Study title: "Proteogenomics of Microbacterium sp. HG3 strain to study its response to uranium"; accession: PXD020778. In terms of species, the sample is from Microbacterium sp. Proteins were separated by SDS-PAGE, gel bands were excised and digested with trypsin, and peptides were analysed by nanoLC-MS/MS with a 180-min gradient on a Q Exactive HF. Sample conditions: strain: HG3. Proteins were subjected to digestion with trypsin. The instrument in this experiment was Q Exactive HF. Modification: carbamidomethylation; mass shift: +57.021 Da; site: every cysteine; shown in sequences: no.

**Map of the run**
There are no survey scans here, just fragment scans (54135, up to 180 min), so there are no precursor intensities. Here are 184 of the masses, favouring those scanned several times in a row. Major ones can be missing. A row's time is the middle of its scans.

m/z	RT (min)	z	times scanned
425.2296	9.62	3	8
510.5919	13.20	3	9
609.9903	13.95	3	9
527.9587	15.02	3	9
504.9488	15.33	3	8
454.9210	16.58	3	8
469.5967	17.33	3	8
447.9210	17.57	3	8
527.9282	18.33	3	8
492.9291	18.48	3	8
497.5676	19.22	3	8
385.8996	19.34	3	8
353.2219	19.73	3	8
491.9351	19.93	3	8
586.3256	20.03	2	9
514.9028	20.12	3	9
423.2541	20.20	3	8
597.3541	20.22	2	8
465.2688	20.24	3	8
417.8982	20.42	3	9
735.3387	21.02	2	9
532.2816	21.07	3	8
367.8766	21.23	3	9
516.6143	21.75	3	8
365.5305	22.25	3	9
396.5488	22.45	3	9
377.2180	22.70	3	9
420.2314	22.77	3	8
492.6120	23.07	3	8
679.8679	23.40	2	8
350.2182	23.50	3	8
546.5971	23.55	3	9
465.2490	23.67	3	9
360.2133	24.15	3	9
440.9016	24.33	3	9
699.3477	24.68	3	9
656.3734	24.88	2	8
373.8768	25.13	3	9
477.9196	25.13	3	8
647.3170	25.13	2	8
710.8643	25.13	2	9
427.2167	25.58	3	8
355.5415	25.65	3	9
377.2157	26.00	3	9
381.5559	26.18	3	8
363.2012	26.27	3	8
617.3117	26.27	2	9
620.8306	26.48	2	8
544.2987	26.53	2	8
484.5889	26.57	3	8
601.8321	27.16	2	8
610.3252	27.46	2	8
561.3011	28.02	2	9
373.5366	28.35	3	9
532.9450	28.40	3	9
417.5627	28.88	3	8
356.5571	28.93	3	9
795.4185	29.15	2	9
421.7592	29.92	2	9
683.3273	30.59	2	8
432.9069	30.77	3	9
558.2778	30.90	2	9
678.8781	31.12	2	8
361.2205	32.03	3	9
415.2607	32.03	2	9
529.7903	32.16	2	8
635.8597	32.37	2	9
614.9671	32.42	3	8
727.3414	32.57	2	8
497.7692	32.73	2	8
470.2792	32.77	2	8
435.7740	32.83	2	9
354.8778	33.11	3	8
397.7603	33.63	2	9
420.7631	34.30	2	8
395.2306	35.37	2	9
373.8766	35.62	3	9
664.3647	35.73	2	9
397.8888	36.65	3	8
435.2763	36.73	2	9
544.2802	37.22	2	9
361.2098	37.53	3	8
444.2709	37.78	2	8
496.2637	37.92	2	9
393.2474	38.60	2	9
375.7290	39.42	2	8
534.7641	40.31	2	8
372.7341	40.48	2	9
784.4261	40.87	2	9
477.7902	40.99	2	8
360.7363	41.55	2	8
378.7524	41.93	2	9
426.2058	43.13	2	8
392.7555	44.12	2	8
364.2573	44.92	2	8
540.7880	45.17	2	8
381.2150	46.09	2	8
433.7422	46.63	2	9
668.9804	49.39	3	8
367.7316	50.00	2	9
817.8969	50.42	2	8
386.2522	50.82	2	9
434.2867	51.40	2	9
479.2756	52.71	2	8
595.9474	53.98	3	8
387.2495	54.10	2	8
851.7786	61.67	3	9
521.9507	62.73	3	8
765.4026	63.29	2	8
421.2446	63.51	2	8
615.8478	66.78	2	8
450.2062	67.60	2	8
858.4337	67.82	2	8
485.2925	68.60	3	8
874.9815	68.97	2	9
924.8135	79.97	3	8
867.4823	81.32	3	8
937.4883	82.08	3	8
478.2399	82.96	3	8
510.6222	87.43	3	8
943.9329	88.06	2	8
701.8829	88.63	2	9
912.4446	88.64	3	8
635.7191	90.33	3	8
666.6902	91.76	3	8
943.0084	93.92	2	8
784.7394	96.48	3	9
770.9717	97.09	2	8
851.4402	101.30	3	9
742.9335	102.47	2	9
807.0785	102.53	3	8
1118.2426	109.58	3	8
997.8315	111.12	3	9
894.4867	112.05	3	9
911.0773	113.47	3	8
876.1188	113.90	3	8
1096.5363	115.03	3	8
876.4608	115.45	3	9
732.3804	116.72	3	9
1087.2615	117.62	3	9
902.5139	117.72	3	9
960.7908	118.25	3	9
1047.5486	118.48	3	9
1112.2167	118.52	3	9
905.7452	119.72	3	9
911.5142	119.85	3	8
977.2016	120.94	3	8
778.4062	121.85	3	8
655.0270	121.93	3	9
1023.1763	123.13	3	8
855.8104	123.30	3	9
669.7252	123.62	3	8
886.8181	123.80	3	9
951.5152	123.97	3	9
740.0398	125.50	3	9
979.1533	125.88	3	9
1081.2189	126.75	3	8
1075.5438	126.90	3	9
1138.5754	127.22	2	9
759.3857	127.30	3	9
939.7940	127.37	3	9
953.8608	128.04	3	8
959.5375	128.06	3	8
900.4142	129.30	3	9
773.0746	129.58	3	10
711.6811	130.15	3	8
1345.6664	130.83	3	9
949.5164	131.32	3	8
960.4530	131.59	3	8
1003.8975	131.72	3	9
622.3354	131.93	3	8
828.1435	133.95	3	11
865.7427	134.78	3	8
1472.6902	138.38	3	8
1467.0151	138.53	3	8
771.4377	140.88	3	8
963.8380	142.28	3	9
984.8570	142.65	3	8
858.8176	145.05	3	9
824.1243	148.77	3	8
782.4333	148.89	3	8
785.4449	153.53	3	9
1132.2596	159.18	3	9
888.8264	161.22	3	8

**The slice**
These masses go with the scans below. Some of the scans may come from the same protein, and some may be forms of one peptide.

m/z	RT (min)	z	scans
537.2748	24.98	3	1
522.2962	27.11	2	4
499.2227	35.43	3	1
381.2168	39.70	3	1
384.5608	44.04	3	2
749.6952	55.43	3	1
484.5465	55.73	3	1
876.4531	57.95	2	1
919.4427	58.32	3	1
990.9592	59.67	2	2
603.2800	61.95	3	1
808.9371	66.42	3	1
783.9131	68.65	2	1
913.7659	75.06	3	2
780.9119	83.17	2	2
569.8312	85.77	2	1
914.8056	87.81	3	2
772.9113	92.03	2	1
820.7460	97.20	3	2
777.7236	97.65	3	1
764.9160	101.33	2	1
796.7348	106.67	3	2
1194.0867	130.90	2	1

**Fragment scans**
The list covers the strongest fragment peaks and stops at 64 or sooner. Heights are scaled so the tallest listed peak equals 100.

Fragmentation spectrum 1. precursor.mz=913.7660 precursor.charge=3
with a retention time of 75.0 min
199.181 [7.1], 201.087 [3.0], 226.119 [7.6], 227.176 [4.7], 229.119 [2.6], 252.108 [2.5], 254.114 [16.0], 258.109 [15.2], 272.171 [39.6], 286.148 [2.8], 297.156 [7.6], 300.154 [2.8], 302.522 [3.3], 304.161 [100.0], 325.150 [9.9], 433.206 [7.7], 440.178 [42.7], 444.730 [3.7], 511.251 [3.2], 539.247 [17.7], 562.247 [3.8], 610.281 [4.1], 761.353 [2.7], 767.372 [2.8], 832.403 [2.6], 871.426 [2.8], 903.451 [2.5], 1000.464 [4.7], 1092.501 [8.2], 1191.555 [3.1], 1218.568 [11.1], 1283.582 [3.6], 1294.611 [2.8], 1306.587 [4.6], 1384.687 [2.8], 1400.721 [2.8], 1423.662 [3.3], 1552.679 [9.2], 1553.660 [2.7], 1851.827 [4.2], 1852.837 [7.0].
Identified fragments: 304.161 = y2, 433.206 = y3, 562.247 = y4, 444.730 = y7^2, 254.114 = b3, 325.150 = b4, 440.178 = b5, 539.247 = b6, 610.281 = b7, 1294.611 = b13, 1423.662 = b14, 1552.679 = b15, 1851.827 = b18, 1218.568 = b23^2, 286.148 = y2-H2O, 871.426 = y7-NH3, 1000.464 = y8-NH3, 1092.501 = y19-NH3^2, 226.119 = a3, 297.156 = a4, 511.251 = a6, 201.087 = int AE, 229.119 = int VE, 258.109 = int AAD, 300.154 = int VAE, 1852.837 = b18 iso1
Possible sequences: {"(-17.03)-QAAADVAEAQAREEEAVEAVREEER": "99%"}

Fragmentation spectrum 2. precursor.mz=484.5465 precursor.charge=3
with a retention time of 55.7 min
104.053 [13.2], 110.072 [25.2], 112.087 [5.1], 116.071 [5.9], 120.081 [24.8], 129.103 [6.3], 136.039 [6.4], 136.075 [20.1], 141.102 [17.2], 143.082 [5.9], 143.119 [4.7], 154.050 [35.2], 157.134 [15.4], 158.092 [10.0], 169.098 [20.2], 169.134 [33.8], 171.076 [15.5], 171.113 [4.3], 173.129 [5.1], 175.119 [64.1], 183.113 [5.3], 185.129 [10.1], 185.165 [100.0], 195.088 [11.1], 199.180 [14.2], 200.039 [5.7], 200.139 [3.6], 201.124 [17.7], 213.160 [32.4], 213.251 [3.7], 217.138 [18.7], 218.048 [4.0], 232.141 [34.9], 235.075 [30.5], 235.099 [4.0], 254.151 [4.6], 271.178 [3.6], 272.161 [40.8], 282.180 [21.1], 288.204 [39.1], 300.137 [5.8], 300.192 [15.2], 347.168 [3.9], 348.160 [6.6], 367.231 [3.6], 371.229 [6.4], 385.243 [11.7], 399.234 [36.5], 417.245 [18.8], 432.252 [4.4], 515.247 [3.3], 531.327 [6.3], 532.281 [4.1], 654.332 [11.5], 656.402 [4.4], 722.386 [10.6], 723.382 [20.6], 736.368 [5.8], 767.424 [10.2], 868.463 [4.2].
Identified fragments: -
Possible sequences: none found

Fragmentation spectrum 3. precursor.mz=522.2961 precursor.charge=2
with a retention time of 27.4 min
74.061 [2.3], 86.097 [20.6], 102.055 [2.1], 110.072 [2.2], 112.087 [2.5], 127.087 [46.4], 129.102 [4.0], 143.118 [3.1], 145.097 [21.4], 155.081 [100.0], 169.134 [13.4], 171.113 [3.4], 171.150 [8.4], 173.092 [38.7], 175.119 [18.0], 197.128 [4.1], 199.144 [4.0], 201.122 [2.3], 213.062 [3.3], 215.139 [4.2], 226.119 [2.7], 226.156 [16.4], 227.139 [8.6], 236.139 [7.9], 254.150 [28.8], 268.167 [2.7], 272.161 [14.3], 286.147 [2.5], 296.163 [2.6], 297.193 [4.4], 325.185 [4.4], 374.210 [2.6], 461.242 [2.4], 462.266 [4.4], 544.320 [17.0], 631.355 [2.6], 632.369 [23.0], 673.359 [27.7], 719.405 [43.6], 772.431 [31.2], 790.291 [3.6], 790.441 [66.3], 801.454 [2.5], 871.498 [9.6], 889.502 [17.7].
Identified fragments: 175.119 = y1, 462.266 = y4, 632.369 = y6, 719.405 = y7, 790.441 = y8, 889.502 = y9, 155.081 = b2, 254.150 = b3, 325.185 = b4, 772.431 = y8-H2O, 871.498 = y9-H2O, 236.139 = b3-H2O, 127.087 = a2, 226.156 = a3, 297.193 = a4, 143.118 = int VA-CO, 169.134 = int PV-CO, 171.113 = int VA, 197.128 = int PV, 215.139 = int LT, 268.167 = int PVA, 272.161 = int GLT, 74.061 = imm(T), 86.097 = imm(L/I), 112.087 = imm(R-NH3)
Possible sequences: {"GPVASGLTSVR": "99%"}

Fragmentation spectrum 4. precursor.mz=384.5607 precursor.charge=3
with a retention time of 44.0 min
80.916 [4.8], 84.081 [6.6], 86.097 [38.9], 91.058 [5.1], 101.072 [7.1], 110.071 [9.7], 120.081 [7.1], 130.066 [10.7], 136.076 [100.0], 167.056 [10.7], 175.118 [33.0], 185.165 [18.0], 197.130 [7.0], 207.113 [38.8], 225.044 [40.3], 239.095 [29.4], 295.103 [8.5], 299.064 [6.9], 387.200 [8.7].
Identified fragments: -
Possible sequences: no peptide assigned

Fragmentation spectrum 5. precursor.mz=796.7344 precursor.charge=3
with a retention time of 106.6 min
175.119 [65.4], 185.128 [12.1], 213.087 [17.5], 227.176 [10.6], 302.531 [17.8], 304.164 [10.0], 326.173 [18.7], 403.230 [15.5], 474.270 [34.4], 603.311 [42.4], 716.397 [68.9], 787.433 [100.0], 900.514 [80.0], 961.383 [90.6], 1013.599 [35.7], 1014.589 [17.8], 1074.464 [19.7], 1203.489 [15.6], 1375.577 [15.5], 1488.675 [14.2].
Identified fragments: 175.119 = y1, 304.164 = y2, 403.230 = y3, 474.270 = y4, 603.311 = y5, 716.397 = y6, 787.433 = y7, 900.514 = y8, 1013.599 = y9, 961.383 = b9, 1074.464 = b10, 1203.489 = b11, 1375.577 = b13, 1488.675 = b14, 185.128 = int AL, 227.176 = int LL
Possible sequences: {"RESGAEDSELETALLAIEAVER": "99%"}

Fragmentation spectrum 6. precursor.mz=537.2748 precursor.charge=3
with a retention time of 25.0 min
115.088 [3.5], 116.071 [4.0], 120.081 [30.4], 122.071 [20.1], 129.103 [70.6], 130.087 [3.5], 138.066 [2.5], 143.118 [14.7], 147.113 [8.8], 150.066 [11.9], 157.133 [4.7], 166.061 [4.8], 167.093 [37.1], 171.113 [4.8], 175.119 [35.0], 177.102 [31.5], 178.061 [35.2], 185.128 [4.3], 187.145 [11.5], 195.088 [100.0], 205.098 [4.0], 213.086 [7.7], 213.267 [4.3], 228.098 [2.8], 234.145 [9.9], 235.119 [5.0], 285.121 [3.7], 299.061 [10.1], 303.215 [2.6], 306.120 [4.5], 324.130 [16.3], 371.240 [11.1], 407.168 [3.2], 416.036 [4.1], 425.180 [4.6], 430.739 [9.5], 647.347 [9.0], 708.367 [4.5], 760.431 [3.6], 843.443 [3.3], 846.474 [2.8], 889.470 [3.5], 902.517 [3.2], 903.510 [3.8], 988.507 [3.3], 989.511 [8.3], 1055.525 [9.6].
Identified fragments: 175.119 = y1, 371.240 = y3, 430.739 = y7^2, 708.367 = y12^2, 195.088 = b2, 324.130 = b3, 425.180 = b4, 843.443 = y7-NH3, 1055.525 = y9-NH3, 306.120 = b3-H2O, 407.168 = b4-H2O, 167.093 = a2, 177.102 = int GF-CO, 205.098 = int GF, 213.086 = int PD, 120.081 = imm(F)
Possible sequences: {"GHETIPDGFREPVR": "90%"}

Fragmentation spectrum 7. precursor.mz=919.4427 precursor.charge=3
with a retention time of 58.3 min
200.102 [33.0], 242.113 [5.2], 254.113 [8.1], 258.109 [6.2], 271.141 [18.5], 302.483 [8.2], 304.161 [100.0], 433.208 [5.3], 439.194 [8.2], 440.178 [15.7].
Compared with scan 1, this peptide measures about 17.03 Da heavier. Shared peaks include scan 1's y2 and y3. Moved by the same mass: scan 1's b3 to 271.141.
Identified fragments: 304.161 = y2, 433.208 = y3, 200.102 = b2, 271.141 = b3, 254.113 = b3-NH3, 439.194 = b5-H2O, 440.178 = b5-NH3, 258.109 = int AAD
Possible sequences: {"QAAADVAEAQAREEEAVEAVREEER": "60%"}

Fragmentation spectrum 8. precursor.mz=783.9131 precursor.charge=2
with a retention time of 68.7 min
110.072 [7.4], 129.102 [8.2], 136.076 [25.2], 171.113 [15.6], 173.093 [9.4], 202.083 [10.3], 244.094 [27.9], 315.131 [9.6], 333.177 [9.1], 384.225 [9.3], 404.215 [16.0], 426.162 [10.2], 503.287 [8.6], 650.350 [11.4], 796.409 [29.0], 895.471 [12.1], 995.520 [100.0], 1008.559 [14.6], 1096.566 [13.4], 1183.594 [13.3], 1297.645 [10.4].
Identified fragments: 333.177 = y3, 404.215 = y4, 503.287 = y5, 650.350 = y6, 995.520 = y9, 1096.566 = y10, 1183.594 = y11, 1297.645 = y12, 171.113 = b2, 384.225 = b4, 129.102 = y1-H2O, 202.083 = int NS
Possible sequences: {"LGVNSTPTFFVAGEK": "99%"}

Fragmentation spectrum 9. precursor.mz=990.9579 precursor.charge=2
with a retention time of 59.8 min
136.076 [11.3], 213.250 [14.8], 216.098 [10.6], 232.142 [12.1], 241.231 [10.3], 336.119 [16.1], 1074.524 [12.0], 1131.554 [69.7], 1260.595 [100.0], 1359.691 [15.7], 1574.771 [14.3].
Identified fragments: 232.142 = y2, 1074.524 = y10, 1131.554 = y11, 1260.595 = y12, 1359.691 = y13, 1574.771 = y15, 336.119 = b3, 216.098 = int TN, 136.076 = imm(Y)
Possible sequences: {"GYDATNVEGGTGEWIAQGR": "90%"}

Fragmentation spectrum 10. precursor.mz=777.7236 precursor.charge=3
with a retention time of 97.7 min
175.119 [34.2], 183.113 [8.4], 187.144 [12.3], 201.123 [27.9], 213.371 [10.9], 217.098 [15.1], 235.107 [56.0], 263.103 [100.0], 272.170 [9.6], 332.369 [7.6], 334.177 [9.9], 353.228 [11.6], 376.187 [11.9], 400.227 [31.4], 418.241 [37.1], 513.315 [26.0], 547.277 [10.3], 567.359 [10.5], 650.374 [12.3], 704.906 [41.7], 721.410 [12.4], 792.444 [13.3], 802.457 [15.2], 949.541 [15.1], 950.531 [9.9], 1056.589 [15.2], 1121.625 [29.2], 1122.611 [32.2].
Identified fragments: 175.119 = y1, 418.241 = y4, 547.277 = y5, 1056.589 = y9, 704.906 = y12^2, 263.103 = b2, 376.187 = b3, 400.227 = y4-H2O, 235.107 = a2, 183.113 = int LS-H2O, 201.123 = int LS, 353.228 = int PRV
Possible sequences: {"FDLSESEDPRVPWLLEGVSR": "90%"}

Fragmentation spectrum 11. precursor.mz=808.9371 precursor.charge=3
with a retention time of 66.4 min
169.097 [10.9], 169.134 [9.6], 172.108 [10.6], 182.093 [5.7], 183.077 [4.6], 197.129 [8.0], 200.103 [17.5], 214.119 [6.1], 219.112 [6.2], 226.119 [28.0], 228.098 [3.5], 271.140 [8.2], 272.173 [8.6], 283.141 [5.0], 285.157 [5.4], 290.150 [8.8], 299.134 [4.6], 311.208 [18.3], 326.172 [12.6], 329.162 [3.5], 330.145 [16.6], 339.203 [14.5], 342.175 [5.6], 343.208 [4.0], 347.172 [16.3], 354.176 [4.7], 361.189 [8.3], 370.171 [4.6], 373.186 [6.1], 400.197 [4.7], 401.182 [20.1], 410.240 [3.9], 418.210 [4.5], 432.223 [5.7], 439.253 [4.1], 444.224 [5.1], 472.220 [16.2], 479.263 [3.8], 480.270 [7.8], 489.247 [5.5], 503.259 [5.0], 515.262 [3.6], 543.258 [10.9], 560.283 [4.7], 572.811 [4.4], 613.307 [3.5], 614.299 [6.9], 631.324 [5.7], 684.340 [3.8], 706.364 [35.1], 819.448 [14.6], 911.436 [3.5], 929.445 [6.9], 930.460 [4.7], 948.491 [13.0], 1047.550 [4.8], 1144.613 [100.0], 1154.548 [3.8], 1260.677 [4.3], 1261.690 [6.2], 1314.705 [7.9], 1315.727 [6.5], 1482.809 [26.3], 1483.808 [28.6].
Identified fragments: -
Possible sequences: no peptide assigned

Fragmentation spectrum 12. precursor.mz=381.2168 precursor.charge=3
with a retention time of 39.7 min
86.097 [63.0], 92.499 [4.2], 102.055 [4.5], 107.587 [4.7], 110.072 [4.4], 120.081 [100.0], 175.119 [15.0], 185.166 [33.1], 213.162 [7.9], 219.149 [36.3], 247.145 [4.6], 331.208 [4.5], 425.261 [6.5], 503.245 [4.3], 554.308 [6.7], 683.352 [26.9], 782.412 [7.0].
Identified fragments: 175.119 = y1, 425.261 = y3, 554.308 = y4, 683.352 = y5, 782.412 = y6, 247.145 = b2, 219.149 = a2, 185.166 = int VL-CO, 213.162 = int VL, 86.097 = imm(L/I), 102.055 = imm(E), 110.072 = imm(H), 120.081 = imm(F)
Possible sequences: {"FVLVEEHIR": "99%"}

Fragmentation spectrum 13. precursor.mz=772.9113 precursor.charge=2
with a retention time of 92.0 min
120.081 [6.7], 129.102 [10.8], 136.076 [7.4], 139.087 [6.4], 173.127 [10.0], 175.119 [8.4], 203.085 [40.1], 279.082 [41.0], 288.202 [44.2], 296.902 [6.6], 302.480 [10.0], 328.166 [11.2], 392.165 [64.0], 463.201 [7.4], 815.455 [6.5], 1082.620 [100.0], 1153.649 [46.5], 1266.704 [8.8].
Identified fragments: 175.119 = y1, 288.202 = y2, 815.455 = y7, 1082.620 = y10, 1153.649 = y11, 279.082 = b2, 392.165 = b3, 463.201 = b4, 328.166 = b3-CH4SO
Possible sequences: {"M(+15.99)MIAPAVELGLDLR": "85%"}

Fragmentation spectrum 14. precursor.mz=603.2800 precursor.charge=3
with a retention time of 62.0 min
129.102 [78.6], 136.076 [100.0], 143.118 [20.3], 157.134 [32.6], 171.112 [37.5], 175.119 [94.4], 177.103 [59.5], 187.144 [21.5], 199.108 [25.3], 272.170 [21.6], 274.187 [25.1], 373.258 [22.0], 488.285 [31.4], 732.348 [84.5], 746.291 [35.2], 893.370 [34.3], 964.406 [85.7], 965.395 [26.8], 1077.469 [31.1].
Identified fragments: -
Possible sequences: unknown
A peptide near this m/z would explain some peaks: DDERTEFALEDDVVR (3+, m/z 603.61): 175.119 = y1, 274.187 = y2, 373.258 = y3, 488.285 = y4, 732.348 = y6, 746.291 = b6, 893.370 = b7, 964.406 = b8

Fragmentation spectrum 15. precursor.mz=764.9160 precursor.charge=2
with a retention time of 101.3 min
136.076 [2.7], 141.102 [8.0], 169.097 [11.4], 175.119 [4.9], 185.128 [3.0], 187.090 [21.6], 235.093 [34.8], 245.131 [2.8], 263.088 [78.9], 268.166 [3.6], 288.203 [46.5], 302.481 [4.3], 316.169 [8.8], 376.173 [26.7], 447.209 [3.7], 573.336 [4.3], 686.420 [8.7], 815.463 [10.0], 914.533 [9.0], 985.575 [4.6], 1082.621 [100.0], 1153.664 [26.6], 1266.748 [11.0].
Compared with scan 13, this peptide measures about 15.99 Da lighter. Shared peaks include scan 13's y1, y2, y7, y10 and y11. Moved by the same mass: scan 13's b2 to 263.088, b3 to 376.173, b4 to 447.209.
Identified fragments: 175.119 = y1, 288.203 = y2, 573.336 = y5, 686.420 = y6, 815.463 = y7, 914.533 = y8, 985.575 = y9, 1082.621 = y10, 1153.664 = y11, 1266.748 = y12, 263.088 = b2, 376.173 = b3, 447.209 = b4, 235.093 = a2, 141.102 = int AP-CO, 169.097 = int AP, 185.128 = int IA, 245.131 = int MI, 268.166 = int PAV, 316.169 = int MIA
Possible sequences: {"MMIAPAVELGLDLR": "90%"}

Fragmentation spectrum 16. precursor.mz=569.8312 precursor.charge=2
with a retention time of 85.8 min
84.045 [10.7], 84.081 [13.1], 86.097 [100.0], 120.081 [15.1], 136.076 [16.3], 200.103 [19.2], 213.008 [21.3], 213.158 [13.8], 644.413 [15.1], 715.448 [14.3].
Identified fragments: 644.413 = y6, 715.448 = y7, 84.045 = a1, 200.103 = int AQ, 213.158 = int LV, 86.097 = imm(L/I)
Possible sequences: {"(-17.03)-QLAQAGLVLSR": "45%", "(-17.03)-QLAQAGLVISR": "15%"}
I/L variants: identical fragment masses.

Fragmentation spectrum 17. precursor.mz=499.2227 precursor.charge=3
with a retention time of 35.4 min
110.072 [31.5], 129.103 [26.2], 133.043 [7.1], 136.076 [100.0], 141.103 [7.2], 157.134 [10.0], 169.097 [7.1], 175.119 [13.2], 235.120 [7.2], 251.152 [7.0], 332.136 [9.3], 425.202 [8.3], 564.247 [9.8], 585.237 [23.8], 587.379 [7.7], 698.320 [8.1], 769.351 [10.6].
Identified fragments: 425.202 = y3, 585.237 = y4, 698.320 = y5, 769.351 = y6, 235.120 = b2, 564.247 = b5, 129.103 = y1-H2O, 332.136 = b3-H2O, 110.072 = imm(H), 133.043 = imm(C(cam)), 136.076 = imm(Y)
Possible sequences: {"HPDDVYALCYDK": "99%"}

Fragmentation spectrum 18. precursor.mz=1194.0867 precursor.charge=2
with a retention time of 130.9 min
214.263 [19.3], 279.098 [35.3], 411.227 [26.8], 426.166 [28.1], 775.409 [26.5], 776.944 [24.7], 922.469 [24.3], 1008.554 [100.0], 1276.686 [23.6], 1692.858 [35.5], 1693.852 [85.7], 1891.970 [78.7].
Identified fragments: 775.409 = y7, 922.469 = y8, 1276.686 = y12, 1692.858 = y16, 279.098 = b2, 426.166 = b3
Possible sequences: {"YDFAPTPFGDALAVFSDEGIVR": "90%"}

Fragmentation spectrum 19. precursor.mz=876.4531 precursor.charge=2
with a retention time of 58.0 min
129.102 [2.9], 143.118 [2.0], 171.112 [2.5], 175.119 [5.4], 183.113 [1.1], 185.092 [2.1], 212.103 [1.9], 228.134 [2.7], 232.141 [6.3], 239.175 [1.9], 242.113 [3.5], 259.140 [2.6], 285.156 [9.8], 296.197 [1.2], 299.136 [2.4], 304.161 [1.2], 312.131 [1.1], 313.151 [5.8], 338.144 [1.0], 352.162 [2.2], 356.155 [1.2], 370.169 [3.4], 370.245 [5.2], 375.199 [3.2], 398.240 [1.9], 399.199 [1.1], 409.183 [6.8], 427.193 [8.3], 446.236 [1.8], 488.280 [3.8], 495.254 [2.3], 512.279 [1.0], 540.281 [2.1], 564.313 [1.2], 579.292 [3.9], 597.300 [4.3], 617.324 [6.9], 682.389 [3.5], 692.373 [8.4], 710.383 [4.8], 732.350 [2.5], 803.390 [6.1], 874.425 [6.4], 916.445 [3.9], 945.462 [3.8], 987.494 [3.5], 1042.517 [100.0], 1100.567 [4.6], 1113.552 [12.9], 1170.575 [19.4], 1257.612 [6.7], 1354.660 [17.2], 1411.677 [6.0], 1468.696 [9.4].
Identified fragments: 175.119 = y1, 304.161 = y2, 375.199 = y3, 488.280 = y4, 617.324 = y5, 732.350 = y6, 803.390 = y7, 874.425 = y8, 945.462 = y9, 1042.517 = y10, 1113.552 = y11, 1170.575 = y12, 1257.612 = y13, 1354.660 = y14, 1411.677 = y15, 1468.696 = y16, 171.112 = b2, 398.240 = b5, 710.383 = b9, 564.313 = b7-H2O, 692.373 = b9-H2O, 143.118 = a2, 370.245 = a5, 682.389 = a9, 185.092 = int PS, 212.103 = int GGP, 228.134 = int GIG, 242.113 = int GPS, 285.156 = int GIGG, 299.136 = int GGPS, 313.151 = int PSGA
Possible sequences: {"LGIGGPSGAPAAADELAER": "99%"}

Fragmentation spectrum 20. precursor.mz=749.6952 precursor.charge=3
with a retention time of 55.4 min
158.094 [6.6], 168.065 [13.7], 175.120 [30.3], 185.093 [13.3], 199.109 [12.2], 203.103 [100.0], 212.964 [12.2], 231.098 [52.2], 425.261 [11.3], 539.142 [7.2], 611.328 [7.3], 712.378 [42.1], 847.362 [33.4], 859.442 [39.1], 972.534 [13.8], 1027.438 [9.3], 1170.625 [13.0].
Identified fragments: 175.120 = y1, 425.261 = y3, 611.328 = y5, 712.378 = y6, 859.442 = y7, 972.534 = y8, 1170.625 = y10, 231.098 = b2, 158.094 = y1-NH3, 203.103 = a2, 199.109 = int PT
Possible sequences: {"TEPTDFRDDPTLFTGEHIR": "90%"}

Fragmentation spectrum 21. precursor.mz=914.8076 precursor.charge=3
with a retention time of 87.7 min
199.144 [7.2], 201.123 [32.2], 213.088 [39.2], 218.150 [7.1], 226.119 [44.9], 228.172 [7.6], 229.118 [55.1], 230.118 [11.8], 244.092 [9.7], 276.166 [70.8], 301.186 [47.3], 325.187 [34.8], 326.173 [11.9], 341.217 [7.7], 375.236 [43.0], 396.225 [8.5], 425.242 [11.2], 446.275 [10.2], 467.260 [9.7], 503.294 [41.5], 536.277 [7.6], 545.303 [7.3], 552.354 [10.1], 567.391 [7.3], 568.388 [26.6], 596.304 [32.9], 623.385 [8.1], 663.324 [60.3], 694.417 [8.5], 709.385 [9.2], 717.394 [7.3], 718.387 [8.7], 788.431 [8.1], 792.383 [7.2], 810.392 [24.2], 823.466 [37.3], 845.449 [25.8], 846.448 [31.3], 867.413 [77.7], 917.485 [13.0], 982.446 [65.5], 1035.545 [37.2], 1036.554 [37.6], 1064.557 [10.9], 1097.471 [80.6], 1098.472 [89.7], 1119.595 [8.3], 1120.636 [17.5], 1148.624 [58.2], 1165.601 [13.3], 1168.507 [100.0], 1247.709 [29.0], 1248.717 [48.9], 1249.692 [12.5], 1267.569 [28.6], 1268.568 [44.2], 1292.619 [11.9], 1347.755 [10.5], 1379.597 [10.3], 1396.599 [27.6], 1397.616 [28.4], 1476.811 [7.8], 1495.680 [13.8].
Identified fragments: -
Possible sequences: no confident match
A peptide near this m/z would explain some peaks: KVPQVAAEPDLVVEVADDGFCGAVTR (3+, m/z 914.80): 228.172 = b2, 276.166 = y2, 375.236 = y3, 446.275 = y4, 503.294 = y5, 552.354 = b5, 623.385 = b6, 663.324 = y6, 810.392 = y7, 823.466 = b8, 867.413 = y8, 982.446 = y9, 1035.545 = b10, 1097.471 = y10, 1148.624 = b11, 1168.507 = y11, 1267.569 = y12, 1495.680 = y14

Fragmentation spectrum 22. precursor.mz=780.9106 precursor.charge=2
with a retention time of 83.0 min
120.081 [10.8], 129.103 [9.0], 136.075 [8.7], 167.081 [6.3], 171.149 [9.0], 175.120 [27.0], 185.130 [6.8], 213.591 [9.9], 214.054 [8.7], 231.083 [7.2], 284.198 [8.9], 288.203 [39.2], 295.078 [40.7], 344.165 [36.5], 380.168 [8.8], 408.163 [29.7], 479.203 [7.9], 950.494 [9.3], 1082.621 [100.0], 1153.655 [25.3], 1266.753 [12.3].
Identified fragments: 175.120 = y1, 288.203 = y2, 1082.621 = y10, 1153.655 = y11, 1266.753 = y12, 295.078 = b2, 408.163 = b3, 479.203 = b4, 344.165 = b3-CH4SO, 380.168 = a3, 185.130 = int IA
Possible sequences: {"M(+15.99)M(+15.99)IAPAVELGVEIR": "90%"}

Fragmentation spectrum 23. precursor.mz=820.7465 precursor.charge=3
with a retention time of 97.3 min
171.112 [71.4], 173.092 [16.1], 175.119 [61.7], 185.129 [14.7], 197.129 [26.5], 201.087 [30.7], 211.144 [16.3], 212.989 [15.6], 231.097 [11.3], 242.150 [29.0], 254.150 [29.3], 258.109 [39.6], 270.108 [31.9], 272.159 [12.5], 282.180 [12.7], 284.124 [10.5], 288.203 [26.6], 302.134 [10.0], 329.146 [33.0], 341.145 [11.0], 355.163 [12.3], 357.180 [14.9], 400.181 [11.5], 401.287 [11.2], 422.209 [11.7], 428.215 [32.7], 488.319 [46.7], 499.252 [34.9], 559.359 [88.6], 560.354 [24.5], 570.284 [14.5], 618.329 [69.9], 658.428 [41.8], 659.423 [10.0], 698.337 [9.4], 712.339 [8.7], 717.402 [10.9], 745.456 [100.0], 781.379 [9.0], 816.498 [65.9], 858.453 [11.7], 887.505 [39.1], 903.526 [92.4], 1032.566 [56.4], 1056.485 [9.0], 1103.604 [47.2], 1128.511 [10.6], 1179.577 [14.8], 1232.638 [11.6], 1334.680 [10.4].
Identified fragments: 175.119 = y1, 288.203 = y2, 401.287 = y3, 488.319 = y4, 559.359 = y5, 658.428 = y6, 745.456 = y7, 816.498 = y8, 903.526 = y9, 1032.566 = y10, 1103.604 = y11, 1232.638 = y12, 171.112 = b2, 242.150 = b3, 357.180 = b4, 428.215 = b5, 499.252 = b6, 570.284 = b7, 1056.485 = b12, 781.379 = b9-H2O, 173.092 = int TA, 201.087 = int EA, 231.097 = int TE, 254.150 = int ASL-H2O, 258.109 = int AAD, 272.159 = int ASL, 284.124 = int ATE-H2O, 302.134 = int ATE, 329.146 = int AADA
Possible sequences: {"VAADAAAQTAADATEAESASVASLLR": "55%", "VAADAAAQTAAEASEAESASVASLLR": "40%"}
Another sequence also explains some of the peaks.

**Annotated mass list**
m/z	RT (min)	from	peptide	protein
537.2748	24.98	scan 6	GHETIPDGFREPVR	-
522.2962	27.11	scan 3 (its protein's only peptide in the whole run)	GPVASGLTSVR	Uncharacterized protein (A0ACD4B1E2) (rests on one peptide)
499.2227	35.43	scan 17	HPDDVYALCYDK	Alpha/beta fold hydrolase (A0AAJ5VE28)
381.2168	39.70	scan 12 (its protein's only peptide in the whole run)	FVLVEEHIR	Winged helix DNA-binding domain-containing protein (A0AAD3ZZQ0) (rests on one peptide)
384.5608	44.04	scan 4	not assigned	-
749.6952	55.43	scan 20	TEPTDFRDDPTLFTGEHIR	Alpha/beta fold hydrolase (A0AAJ5VE28)
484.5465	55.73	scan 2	not assigned	-
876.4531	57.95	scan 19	LGIGGPSGAPAAADELAER	-
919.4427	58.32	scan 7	QAAADVAEAQAREEEAVEAVREEER (uncertain)	-
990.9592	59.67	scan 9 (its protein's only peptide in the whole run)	GYDATNVEGGTGEWIAQGR	Rhodanese-like domain-containing protein (A0ACD4B827) (rests on one peptide)
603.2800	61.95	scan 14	not assigned	-
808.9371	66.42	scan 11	not assigned	-
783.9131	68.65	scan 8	LGVNSTPTFFVAGEK	-
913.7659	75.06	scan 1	(-17.03)-QAAADVAEAQAREEEAVEAVREEER	-
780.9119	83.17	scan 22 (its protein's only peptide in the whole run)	M(+15.99)M(+15.99)IAPAVELGVEIR	purK (rests on one peptide)
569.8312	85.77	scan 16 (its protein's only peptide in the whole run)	(-17.03)-QLAQAGLVLSR (only a guess)	Aminotransferase class I/II-fold pyridoxal phosphate-dependent enzyme (A0AAD3X787), if the peptide is right (rests on one peptide)
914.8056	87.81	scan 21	not assigned	-
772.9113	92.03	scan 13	M(+15.99)MIAPAVELGLDLR	a variant or close relative of purK
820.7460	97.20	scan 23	VAADAAAQTAADATEAESASVASLLR (uncertain)	-
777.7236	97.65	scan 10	FDLSESEDPRVPWLLEGVSR	Methylated-DNA--[protein]-cysteine S-methyltransferase (A0ACD4B3U2)
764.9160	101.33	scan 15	MMIAPAVELGLDLR	a variant or close relative of purK
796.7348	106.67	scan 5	RESGAEDSELETALLAIEAVER	-
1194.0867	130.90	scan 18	YDFAPTPFGDALAVFSDEGIVR	Methylated-DNA--[protein]-cysteine S-methyltransferase (A0ACD4B3U2)

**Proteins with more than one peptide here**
- Scans 10 and 18: 2 peptides of Methylated-DNA--[protein]-cysteine S-methyltransferase (NMQ05_13420, A0ACD4B3U2, Microbacterium maritypicum). These scans cover residues 5-46 of its 175 residues.
- Scans 17 and 20: 2 peptides of Alpha/beta fold hydrolase (PWF71_07475, A0AAJ5VE28, Microbacterium maritypicum). These scans cover residues 178-189 and 300-318 of its 417 residues.